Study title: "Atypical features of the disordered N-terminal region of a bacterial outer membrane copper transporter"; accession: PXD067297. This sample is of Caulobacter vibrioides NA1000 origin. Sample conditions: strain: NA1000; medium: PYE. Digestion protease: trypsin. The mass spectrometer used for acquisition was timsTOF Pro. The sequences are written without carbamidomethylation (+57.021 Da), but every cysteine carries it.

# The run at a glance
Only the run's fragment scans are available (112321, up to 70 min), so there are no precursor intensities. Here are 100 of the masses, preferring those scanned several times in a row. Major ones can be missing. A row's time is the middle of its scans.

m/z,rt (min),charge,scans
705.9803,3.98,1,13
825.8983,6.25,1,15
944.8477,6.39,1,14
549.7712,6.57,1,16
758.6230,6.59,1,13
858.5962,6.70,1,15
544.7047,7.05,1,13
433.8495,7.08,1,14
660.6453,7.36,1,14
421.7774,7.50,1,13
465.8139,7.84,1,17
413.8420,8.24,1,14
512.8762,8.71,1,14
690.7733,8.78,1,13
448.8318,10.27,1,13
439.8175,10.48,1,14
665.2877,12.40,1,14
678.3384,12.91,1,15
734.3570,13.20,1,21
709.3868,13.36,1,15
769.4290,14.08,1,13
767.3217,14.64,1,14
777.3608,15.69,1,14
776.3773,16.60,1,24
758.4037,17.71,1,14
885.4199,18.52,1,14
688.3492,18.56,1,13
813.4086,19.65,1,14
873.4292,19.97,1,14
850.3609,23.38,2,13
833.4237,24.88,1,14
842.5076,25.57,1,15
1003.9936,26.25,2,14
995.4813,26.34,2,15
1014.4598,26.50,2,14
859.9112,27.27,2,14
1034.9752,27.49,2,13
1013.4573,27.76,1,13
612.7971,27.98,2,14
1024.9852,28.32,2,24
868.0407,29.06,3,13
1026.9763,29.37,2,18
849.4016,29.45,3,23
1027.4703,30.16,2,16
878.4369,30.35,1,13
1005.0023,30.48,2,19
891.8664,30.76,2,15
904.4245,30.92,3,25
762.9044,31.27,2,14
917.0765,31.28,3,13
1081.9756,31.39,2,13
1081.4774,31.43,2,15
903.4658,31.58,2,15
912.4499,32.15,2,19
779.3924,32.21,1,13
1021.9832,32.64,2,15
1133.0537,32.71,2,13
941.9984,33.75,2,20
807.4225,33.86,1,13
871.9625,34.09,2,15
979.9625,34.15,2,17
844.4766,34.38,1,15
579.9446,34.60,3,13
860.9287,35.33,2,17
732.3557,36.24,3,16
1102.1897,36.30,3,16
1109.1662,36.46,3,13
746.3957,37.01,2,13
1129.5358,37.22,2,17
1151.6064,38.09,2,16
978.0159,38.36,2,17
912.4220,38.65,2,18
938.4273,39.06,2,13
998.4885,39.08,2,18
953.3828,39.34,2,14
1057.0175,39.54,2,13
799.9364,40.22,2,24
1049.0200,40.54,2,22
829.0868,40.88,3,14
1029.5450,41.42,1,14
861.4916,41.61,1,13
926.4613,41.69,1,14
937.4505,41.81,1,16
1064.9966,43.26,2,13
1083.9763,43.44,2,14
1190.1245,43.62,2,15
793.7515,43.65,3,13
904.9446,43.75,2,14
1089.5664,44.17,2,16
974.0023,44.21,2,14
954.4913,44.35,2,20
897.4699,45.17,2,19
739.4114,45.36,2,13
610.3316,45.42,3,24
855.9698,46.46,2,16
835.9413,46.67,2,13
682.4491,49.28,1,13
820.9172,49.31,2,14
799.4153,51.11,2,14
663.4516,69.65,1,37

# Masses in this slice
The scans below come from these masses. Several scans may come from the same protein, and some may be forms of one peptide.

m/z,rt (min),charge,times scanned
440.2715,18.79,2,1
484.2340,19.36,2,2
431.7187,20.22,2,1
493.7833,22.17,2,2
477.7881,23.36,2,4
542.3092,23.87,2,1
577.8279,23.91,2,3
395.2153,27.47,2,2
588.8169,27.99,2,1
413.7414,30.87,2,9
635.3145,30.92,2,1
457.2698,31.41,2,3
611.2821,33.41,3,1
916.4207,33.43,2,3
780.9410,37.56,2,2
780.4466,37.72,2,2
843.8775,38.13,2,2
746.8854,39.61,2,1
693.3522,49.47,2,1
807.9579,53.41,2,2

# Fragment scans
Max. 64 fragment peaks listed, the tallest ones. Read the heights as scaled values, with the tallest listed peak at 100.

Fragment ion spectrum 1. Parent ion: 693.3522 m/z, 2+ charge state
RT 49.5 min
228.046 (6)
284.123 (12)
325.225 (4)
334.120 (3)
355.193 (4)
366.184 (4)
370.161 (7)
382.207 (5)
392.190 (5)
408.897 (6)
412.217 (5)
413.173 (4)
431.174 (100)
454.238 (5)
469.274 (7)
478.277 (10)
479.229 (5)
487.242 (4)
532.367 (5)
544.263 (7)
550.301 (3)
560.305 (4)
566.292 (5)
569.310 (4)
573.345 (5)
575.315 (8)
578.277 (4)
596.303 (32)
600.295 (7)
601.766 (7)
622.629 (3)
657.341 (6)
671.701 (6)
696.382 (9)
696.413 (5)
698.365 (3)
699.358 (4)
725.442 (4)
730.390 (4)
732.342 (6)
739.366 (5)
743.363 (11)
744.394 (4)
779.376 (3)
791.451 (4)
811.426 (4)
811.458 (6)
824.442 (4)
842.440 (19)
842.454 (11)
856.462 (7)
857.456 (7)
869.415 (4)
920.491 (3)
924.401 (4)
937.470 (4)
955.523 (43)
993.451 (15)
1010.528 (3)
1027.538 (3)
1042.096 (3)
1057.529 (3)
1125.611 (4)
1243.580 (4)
Proposed sequence: VGGPADVVFLPADE
How sure: very likely
Marked peaks:
284.12,int. PAD
334.12,y3
382.21,b5
413.17,y4-18
431.17,y4
479.23,b6-18
544.26,y5
596.30,b7
824.44,b9-18
842.44,b9
955.52,b10
1057.53,y10-18

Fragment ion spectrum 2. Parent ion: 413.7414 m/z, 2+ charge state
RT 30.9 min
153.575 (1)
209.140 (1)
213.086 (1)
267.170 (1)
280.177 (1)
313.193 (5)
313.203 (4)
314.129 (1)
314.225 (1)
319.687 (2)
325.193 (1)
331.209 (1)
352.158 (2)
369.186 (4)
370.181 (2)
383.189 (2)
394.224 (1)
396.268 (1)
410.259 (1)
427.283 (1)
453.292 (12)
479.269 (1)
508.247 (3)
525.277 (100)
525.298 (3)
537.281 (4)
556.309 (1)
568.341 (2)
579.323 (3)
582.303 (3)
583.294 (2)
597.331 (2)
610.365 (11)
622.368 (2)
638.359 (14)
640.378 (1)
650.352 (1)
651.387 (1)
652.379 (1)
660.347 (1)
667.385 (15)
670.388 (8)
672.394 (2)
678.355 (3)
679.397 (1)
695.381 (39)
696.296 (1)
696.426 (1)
Proposed sequence: GVRPDLGL
How sure: near certain
Marked peaks:
213.09,int. PD
313.20,b3
319.69,b6^2+
369.19,int. RPD
383.19,int. PDLG
410.26,b4
508.25,b5-17
525.28,b5
610.37,a6
638.36,b6
652.38,y6-18
667.39,a7
670.39,y6
678.36,b7-17
695.38,b7

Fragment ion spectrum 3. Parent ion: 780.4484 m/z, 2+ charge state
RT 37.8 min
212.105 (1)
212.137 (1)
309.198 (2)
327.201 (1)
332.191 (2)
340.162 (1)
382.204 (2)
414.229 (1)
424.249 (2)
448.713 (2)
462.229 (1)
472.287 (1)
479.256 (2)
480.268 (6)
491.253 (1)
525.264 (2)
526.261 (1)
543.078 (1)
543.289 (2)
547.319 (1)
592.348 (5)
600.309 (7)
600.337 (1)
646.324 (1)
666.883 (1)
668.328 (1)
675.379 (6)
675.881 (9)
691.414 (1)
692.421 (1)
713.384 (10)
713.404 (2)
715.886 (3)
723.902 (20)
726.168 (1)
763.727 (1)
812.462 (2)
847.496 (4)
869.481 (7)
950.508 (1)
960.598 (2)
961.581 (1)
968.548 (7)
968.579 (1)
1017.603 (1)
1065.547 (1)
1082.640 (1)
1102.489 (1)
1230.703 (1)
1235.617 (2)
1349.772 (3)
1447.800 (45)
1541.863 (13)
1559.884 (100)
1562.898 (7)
Proposed sequence: LPPNGIVGVIGPNGAGK
How sure: near certain
Marked peaks:
327.20,int. GIVG
332.19,y4
340.16,int. PNGA
462.23,b5-17
479.26,b5
526.26,y6-17
543.29,y6
592.35,b6
600.31,y7
675.38,y15^2+
675.88,y15^2+ isotope
691.41,b7
713.40,y8
723.90,y16^2+
812.46,y9
847.50,b9
869.48,y10
960.60,b10
968.55,y11
1017.60,b11
1349.77,y15
1559.88,precursor

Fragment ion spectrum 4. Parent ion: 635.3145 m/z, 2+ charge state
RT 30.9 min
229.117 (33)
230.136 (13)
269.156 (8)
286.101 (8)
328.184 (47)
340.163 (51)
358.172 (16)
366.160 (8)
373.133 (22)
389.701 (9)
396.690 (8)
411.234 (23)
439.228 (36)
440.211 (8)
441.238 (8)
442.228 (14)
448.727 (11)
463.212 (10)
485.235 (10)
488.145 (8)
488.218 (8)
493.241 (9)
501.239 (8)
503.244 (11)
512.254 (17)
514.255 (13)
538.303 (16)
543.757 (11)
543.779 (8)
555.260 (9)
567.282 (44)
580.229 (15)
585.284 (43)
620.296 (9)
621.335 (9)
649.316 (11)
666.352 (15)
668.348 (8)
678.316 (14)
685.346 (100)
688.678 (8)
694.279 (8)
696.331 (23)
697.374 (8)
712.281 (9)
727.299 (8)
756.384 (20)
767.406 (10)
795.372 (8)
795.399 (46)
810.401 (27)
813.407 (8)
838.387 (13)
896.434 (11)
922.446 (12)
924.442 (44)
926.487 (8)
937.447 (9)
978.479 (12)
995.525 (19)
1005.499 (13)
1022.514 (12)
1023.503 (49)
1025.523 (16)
Proposed sequence: DLVEGAPQNVVE
How sure: near certain
Marked peaks:
229.12,b2
328.18,b3
439.23,int. PQNV
442.23,y4-18
585.28,b6
685.35,y6
756.38,y7
795.40,y8-18
810.40,b8
813.41,y8
924.44,b9
1005.50,b10-18
1023.50,b10

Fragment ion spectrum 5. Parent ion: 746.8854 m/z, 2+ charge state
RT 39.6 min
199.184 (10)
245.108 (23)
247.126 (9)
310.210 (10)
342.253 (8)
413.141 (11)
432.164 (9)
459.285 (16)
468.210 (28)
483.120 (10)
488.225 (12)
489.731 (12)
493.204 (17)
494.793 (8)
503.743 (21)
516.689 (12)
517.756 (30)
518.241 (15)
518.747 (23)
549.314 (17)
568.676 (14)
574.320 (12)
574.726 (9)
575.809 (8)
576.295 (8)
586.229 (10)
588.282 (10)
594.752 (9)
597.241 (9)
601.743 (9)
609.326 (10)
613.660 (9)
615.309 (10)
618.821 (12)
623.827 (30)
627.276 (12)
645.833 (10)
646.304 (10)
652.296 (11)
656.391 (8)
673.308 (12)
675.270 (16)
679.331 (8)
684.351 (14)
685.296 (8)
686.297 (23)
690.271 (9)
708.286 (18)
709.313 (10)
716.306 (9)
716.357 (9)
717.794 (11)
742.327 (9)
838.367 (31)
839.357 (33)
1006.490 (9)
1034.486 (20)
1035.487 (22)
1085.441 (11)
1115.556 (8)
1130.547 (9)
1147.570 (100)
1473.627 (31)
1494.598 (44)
Proposed sequence: HSALQDGEPVIVLD
How sure: near certain
Marked peaks:
247.13,y2
310.21,int. PVI
459.29,y4
468.21,b9^2+
517.76,b10^2+
615.31,b12-17^2+
623.83,b12^2+
652.30,b6
709.31,b7
838.37,b8
1006.49,a10
1034.49,b10
1035.49,b10 isotope
1130.55,b11-17
1147.57,b11

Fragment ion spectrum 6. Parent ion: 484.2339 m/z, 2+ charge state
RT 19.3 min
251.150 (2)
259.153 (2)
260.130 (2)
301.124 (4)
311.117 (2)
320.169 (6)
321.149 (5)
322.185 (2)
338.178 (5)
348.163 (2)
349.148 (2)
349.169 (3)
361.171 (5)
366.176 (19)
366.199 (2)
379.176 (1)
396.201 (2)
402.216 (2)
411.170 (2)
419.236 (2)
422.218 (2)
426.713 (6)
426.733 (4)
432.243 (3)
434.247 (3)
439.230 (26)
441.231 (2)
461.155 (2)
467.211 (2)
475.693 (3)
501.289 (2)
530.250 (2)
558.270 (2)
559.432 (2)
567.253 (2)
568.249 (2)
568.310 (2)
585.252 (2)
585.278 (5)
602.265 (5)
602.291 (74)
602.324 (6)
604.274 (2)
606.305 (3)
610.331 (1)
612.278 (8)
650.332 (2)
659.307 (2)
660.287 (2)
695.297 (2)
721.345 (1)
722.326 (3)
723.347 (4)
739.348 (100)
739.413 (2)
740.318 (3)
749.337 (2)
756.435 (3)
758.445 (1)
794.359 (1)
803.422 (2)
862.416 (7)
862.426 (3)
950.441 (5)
Proposed sequence: DLHYTYR
How sure: very likely
Marked peaks:
251.15,int. LH
320.17,y2-18
338.18,y2
348.16,b3-18
361.17,y5-18^2+
366.18,b3
439.23,y3
602.29,y4
612.28,b5-18
721.35,y5-18
722.33,y5-17
739.35,y5

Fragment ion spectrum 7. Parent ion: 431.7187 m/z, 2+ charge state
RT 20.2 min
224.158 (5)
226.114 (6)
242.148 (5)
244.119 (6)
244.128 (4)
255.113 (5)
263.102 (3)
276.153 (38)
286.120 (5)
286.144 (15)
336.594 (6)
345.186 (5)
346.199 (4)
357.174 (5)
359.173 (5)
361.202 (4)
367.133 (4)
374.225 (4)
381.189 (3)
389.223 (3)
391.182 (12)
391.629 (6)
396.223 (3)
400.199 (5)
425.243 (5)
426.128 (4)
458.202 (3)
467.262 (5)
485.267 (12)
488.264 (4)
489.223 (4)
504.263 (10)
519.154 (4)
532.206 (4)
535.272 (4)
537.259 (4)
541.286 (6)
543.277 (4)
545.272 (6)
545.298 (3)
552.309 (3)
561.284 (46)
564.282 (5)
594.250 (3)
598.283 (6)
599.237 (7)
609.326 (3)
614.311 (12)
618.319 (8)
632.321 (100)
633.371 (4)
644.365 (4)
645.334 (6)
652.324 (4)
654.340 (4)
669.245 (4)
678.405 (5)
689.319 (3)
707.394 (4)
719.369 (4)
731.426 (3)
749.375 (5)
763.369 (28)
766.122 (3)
Proposed sequence: VMAGLDKE
How sure: near certain
Marked peaks:
242.15,int. AGL
244.13,int. DK
276.15,y2
357.17,int. AGLD
359.17,b4
391.18,y3
504.26,y4
543.28,y5-18
561.28,y5
614.31,y6-18
632.32,y6

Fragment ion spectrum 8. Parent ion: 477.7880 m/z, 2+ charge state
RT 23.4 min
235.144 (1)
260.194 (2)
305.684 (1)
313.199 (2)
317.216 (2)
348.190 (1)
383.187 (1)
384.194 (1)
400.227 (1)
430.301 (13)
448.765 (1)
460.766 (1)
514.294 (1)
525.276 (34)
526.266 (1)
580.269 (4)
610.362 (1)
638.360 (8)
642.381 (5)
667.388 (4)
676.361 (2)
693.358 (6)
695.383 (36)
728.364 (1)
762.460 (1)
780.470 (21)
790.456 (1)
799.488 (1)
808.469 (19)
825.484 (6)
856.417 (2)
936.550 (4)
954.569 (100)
Relative to scan 2, this peptide measures about 128.09 Da heavier. The peaks in common include scan 2's b3, b5, b6 and b7.
Proposed sequence: GVRPDLGLK
How sure: near certain
Marked peaks:
260.19,y2
313.20,b3
317.22,y3
348.19,b7^2+
430.30,y4
525.28,b5
610.36,a6
638.36,b6
642.38,y6
667.39,a7
695.38,b7
780.47,y7-18
790.46,b8-18
808.47,b8
954.57,precursor

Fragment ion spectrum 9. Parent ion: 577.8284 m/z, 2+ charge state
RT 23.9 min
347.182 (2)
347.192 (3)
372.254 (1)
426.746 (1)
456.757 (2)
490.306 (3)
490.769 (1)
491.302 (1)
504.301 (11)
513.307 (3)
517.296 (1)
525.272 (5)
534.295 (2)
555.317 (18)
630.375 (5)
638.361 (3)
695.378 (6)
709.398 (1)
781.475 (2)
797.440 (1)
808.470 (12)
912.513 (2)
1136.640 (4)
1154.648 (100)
Relative to scan 8, this peptide measures about 200.08 Da heavier. Recurring here: scan 8's b5, b6, b7 and b8. Moved by the same mass: scan 8's y3 to 517.30 (y5 here), y4 to 630.38 (y6 here).
Proposed sequence: GVRPDLGLKEA
How sure: very likely
Marked peaks:
347.19,y3
517.30,y5
525.27,b5
630.38,y6
638.36,b6
695.38,b7
808.47,b8
1154.65,precursor

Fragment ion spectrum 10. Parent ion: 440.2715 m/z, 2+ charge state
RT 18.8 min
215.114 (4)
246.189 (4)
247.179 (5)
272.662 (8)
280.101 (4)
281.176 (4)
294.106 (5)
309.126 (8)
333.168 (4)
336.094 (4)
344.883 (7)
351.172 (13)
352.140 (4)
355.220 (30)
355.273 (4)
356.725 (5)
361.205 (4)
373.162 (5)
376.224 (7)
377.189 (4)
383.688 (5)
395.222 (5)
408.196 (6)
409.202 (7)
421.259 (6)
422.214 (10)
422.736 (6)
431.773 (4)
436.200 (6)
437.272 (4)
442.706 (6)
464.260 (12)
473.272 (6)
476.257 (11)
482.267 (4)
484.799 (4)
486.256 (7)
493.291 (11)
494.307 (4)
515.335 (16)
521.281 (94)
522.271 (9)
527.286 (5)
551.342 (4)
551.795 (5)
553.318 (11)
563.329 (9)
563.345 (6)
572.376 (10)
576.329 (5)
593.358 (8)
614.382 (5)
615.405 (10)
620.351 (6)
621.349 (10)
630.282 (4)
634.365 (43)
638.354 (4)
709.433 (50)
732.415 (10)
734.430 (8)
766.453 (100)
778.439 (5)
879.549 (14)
Proposed sequence: IGHNVLVK
How sure: near certain
Marked peaks:
355.22,y6^2+
408.20,int. GHNV
422.21,b4
464.26,int. HNVL
521.28,b5
572.38,y5
634.37,b6
709.43,y6
766.45,y7

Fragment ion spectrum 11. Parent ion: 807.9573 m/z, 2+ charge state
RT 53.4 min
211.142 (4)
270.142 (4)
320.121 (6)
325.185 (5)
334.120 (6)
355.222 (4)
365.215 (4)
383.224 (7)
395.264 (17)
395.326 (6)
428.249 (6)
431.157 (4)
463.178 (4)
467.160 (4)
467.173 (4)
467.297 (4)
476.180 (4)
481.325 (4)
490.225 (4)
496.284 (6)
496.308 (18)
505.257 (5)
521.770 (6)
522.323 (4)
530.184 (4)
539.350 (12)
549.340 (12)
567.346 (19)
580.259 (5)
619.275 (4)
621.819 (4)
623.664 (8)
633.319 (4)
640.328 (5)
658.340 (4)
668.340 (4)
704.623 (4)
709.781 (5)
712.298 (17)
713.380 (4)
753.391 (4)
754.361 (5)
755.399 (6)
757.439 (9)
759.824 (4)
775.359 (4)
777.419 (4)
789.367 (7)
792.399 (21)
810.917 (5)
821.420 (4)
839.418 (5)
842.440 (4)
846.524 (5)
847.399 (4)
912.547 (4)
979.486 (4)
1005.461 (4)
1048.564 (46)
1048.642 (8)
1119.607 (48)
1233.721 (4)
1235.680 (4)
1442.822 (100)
Proposed sequence: TAPIIAPSILASDFAK
How sure: near certain
Marked peaks:
211.14,int. PI
270.14,b3
365.22,y3
383.22,b4
395.26,int. APII
496.31,b5
539.35,a6
549.34,b6-18
567.35,b6
757.44,y15^2+
846.52,b9-18
1048.56,y10
1048.64,b11
1119.61,y11
1442.82,y14

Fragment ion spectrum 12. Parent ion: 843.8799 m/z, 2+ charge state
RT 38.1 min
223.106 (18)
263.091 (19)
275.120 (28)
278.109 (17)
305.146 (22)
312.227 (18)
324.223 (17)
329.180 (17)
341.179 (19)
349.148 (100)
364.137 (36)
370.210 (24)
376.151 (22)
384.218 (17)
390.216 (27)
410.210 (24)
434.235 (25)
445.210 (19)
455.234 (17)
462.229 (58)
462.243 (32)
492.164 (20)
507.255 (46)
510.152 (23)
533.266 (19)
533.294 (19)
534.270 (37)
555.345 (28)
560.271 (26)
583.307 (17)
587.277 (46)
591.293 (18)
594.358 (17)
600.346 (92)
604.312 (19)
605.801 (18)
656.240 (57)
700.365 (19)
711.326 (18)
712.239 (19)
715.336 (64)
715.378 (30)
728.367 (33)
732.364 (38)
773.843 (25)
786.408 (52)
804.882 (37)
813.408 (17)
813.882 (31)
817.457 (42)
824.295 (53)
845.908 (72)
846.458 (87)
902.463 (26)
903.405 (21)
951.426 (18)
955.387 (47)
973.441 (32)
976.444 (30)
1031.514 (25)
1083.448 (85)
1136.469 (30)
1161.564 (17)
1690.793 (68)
Proposed sequence: YNALAAQLGEEYTDE
How sure: near certain
Marked peaks:
263.09,y2
278.11,b2
349.15,b3
364.14,y3
370.21,int. NALA
445.21,b4-17
462.23,b4
533.27,b5
587.28,b6-17
604.31,b6
656.24,y5
715.34,b7-17
732.36,b7
824.30,y7-18
902.46,b9
955.39,y8
1031.51,b10
1083.45,y9
1136.47,y10-18

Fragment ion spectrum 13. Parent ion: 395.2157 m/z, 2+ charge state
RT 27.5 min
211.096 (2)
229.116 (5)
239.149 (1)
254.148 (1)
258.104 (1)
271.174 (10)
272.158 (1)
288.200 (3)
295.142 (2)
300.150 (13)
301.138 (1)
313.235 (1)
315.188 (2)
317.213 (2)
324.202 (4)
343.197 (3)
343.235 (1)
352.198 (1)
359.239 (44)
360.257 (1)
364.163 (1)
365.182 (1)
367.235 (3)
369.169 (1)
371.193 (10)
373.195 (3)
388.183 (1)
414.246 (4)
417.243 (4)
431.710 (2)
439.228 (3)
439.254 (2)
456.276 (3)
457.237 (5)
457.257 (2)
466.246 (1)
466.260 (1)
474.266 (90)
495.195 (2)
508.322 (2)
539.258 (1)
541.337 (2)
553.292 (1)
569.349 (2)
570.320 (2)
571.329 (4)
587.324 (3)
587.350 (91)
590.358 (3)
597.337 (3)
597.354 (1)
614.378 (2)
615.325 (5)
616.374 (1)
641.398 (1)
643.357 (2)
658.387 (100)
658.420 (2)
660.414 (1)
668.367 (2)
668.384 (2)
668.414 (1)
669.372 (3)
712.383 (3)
Proposed sequence: MAIDALR
How sure: very likely
Marked peaks:
229.12,int. ID
271.17,y2-17
288.20,y2
359.24,y3
371.19,int. AIDA
457.24,y4-17
474.27,y4
570.32,y5-17
587.35,y5
658.39,y6

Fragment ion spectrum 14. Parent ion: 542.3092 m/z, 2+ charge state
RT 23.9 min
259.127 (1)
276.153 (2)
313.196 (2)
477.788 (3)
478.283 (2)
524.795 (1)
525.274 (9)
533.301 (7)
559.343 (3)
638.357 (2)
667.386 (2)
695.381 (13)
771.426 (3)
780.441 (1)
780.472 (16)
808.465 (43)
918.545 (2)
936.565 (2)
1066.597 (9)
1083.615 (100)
Relative to scan 9, this peptide measures about 71.04 Da lighter. The peaks in common include scan 9's b5, b6, b7 and b8. Shifted by that mass: that scan's y3 to 276.15 (y2 here), y6 to 559.34 (y5 here).
Proposed sequence: GVRPDLGLKE
How sure: near certain
Marked peaks:
259.13,y2-17
276.15,y2
313.20,b3
525.27,b5
533.30,precursor-18^2+
559.34,y5
638.36,b6
667.39,a7
695.38,b7
771.43,y7
780.47,a8
808.47,b8
918.55,b9-18
936.57,b9
1083.62,precursor

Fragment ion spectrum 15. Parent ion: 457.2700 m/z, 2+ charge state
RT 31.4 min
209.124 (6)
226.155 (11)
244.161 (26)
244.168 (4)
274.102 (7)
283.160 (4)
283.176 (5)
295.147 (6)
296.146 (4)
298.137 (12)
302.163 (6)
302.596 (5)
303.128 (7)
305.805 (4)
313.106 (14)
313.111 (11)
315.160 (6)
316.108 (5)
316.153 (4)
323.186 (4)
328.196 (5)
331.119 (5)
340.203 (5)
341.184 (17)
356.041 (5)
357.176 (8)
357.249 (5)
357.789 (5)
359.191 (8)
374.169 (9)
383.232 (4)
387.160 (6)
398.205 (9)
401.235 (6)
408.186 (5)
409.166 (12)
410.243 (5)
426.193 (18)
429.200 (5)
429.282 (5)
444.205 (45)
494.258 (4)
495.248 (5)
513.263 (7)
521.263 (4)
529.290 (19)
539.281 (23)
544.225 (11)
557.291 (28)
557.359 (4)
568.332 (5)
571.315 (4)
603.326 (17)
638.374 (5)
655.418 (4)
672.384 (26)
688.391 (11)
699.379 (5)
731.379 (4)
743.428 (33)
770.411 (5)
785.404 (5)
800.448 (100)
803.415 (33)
Proposed sequence: LGADSLIPK
How sure: near certain
Marked peaks:
226.16,y2-18
244.17,y2
274.10,int. ADS
357.18,b4
357.25,y3
426.19,b5-18
444.21,b5
539.28,b6-18
557.29,b6
557.36,y5
672.38,y6
743.43,y7
800.45,y8

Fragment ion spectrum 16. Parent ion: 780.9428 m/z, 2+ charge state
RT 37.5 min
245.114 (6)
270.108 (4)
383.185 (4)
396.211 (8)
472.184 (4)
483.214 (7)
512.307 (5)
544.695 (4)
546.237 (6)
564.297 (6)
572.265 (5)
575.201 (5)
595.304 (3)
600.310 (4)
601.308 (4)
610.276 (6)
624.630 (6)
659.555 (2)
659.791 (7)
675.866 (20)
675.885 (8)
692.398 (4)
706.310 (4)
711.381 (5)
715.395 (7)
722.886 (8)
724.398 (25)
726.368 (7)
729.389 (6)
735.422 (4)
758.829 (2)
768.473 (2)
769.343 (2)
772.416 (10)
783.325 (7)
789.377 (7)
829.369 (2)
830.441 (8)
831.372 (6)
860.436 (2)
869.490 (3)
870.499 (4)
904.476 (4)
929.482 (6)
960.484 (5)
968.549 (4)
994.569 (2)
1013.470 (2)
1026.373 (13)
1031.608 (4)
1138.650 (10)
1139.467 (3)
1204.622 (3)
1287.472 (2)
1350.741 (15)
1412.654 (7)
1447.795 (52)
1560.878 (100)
Against scan 3, the neutral mass is about 0.99 Da heavier. Recurring here: that scan's y7, y10 and y11. Shifted by that mass, divided by the ion's charge: scan 3's b7 to 692.40, y15 to 1350.74, y15^2+ to 675.87, y16^2+ to 724.40.
Proposed sequence: LPPN(+0.98)GIVGVIGPNGAGK
How sure: toss-up
Marked peaks:
270.11,int. PN(+0.98)G
600.31,y7
675.87,y15^2+
692.40,b7
724.40,y16^2+
772.42,precursor-17^2+
869.49,y10
968.55,y11
1138.65,y13
1350.74,y15
1447.80,y16
1560.88,precursor

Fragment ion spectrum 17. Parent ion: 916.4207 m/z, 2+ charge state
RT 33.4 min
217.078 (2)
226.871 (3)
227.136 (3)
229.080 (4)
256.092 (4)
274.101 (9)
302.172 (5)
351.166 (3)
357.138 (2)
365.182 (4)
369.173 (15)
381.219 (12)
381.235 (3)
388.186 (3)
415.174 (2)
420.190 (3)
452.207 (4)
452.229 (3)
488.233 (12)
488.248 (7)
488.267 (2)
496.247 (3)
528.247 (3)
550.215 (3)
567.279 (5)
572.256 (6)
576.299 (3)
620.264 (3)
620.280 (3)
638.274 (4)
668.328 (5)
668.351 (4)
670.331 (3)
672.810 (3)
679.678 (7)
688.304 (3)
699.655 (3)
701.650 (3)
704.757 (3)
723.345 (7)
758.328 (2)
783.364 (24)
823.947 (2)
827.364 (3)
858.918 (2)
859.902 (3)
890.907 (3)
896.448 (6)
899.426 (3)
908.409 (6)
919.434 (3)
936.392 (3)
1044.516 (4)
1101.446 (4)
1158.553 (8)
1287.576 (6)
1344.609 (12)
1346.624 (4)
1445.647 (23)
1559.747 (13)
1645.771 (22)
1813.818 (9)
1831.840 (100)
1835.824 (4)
Proposed sequence: DASLTGEDFLDTADHPK
How sure: near certain
Marked peaks:
227.14,y2-17
256.09,b3-18
274.10,b3
302.17,int. SLT
369.17,b4-18
381.22,y3
488.23,b5
496.25,y4
567.28,y5
668.33,y6
672.81,y12^2+
723.35,y13^2+
783.36,y7
858.92,y16^2+
896.45,y8
936.39,b9
1158.55,y10
1287.58,y11
1344.61,y12
1445.65,y13
1645.77,y15
1831.84,precursor

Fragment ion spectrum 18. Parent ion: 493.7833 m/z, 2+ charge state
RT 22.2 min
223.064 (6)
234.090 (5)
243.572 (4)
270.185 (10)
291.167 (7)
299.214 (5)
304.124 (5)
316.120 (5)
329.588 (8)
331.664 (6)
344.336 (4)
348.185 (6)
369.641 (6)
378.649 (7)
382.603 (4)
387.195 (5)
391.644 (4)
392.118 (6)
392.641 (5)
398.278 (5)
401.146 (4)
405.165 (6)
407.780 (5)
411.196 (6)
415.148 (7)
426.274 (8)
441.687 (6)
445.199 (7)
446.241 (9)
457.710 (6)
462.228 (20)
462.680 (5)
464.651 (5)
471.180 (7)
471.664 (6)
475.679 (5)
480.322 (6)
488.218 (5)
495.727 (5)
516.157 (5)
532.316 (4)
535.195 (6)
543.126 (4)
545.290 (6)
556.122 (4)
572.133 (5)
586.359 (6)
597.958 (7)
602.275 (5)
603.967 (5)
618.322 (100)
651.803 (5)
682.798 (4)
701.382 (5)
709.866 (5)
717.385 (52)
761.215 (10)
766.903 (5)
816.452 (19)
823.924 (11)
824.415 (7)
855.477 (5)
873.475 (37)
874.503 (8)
Proposed sequence: IGVVGVNGSGK
How sure: near certain
Marked peaks:
270.19,b3
291.17,y3
348.19,y4
426.27,b5
445.20,y5-17
462.23,y5
618.32,y7
717.39,y8
816.45,y9
855.48,y10-18
873.48,y10

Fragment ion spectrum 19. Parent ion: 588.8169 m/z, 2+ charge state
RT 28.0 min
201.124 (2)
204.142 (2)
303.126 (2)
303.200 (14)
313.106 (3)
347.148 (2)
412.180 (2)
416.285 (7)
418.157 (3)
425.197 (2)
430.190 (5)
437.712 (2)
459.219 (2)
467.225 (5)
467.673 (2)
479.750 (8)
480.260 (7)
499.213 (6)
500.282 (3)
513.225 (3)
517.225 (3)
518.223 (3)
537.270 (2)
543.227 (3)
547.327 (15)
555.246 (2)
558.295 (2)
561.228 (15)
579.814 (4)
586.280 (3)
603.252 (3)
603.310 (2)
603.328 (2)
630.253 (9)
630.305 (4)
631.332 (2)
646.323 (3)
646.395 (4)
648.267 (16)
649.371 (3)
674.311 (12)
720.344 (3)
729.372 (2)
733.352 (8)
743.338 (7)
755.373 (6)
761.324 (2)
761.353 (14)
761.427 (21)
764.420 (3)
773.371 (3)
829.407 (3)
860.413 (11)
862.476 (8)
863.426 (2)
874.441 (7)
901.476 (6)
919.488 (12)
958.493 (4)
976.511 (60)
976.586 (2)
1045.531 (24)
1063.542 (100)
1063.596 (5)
Proposed sequence: ISGGTDVMIVGK
How sure: near certain
Marked peaks:
201.12,b2
303.20,y3
416.29,y4
479.75,y10-18^2+
513.23,b6-18
547.33,y5
579.81,precursor-18^2+
630.31,b7
646.40,y6
733.35,a8
743.34,b8-18
761.35,b8
761.43,y7
862.48,y8
874.44,b9
901.48,y9-18
919.49,y9
958.49,y10-18
976.51,y10
1045.53,y11-18
1063.54,y11

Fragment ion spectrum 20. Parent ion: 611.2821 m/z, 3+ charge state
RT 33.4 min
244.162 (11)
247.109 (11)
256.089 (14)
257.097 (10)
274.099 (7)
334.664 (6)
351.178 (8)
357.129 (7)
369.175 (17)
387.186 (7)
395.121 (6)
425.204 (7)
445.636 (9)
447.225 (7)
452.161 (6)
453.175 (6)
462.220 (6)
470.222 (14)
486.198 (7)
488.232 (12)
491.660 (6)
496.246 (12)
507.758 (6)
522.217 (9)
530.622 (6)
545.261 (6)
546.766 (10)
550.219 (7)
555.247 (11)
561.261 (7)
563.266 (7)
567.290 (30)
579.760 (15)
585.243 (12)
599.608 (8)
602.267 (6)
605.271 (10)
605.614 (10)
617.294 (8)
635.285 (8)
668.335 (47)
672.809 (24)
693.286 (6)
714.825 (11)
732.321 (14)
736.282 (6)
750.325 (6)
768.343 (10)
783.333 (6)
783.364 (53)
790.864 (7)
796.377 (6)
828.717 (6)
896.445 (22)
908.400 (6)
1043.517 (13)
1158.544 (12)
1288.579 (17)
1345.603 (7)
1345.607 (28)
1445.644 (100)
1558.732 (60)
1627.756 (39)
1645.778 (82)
Same neutral mass as scan 17, at another charge and at about the same time. Shared peaks include that scan's y5, y6, y7, y8, y10, y12^2+, y13 and y15.
Proposed sequence: DASLTGEDFLDTADHPK
How sure: near certain
Marked peaks:
244.16,y2
256.09,b3-18
274.10,b3
369.18,b4-18
387.19,b4
470.22,b5-18
488.23,b5
496.25,y4
545.26,b6
567.29,y5
605.27,precursor-18^3+
605.61,precursor-17^3+
635.29,y11-18^2+
668.34,y6
672.81,y12^2+
714.83,y13-17^2+
783.36,y7
896.45,y8
1043.52,y9
1158.54,y10
1445.64,y13
1558.73,y14
1627.76,y15-18
1645.78,y15

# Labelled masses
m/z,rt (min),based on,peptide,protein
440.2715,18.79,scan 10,IGHNVLVK,YceI/cytochrome b561 periplasmic protein (A0A0H3CF39)
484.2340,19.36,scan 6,DLHYTYR,murB
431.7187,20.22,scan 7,VMAGLDKE,ettA
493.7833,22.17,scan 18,IGVVGVNGSGK,ettA
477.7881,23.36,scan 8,GVRPDLGLK,rplL
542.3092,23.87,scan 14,GVRPDLGLKE,rplL
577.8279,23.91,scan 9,GVRPDLGLKEA,rplL
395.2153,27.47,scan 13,MAIDALR,ettA
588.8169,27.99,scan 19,ISGGTDVMIVGK,ettA
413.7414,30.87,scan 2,GVRPDLGL,rplL
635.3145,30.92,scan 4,DLVEGAPQNVVE,rplL
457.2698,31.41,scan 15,LGADSLIPK,ettA
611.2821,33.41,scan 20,DASLTGEDFLDTADHPK,YceI/cytochrome b561 periplasmic protein (A0A0H3CF39)
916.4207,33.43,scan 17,DASLTGEDFLDTADHPK,YceI/cytochrome b561 periplasmic protein (A0A0H3CF39)
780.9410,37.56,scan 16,LPPN(+0.98)GIVGVIGPNGAGK (uncertain),"ettA, if the peptide is right"
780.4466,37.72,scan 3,LPPNGIVGVIGPNGAGK,ettA
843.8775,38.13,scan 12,YNALAAQLGEEYTDE,ettA
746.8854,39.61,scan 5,HSALQDGEPVIVLD,murB
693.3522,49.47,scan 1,VGGPADVVFLPADE,murB
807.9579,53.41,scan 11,TAPIIAPSILASDFAK,rpe

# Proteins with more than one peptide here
- Scans 1, 5 and 6: 3 peptides of UDP-N-acetylenolpyruvoylglucosamine reductase (murB, B8H085). These scans cover residues 28-41 and 166-186 of its 301 residues.
- Scans 2, 4, 8, 9 and 14: 5 peptides of Large ribosomal subunit protein bL12 (rplL, B8GZW2). These scans cover residues 80-90 and 92-103 of its 127 residues.
- Scans 3, 7, 12, 13, 15, 18 and 19: 7 peptides of Energy-dependent translational throttle protein EttA (ettA, A0A0H3CA59). These scans cover residues 36-46, 52-59, 104-118, 144-150, 346-362, 408-419 and 538-546 of its 555 residues. Scan 16 may belong here too.
- Scans 10, 17 and 20: 2 peptides of YceI/cytochrome b561 periplasmic protein (CCNA_03502, A0A0H3CF39). These scans cover residues 149-156 and 326-342 of its 427 residues.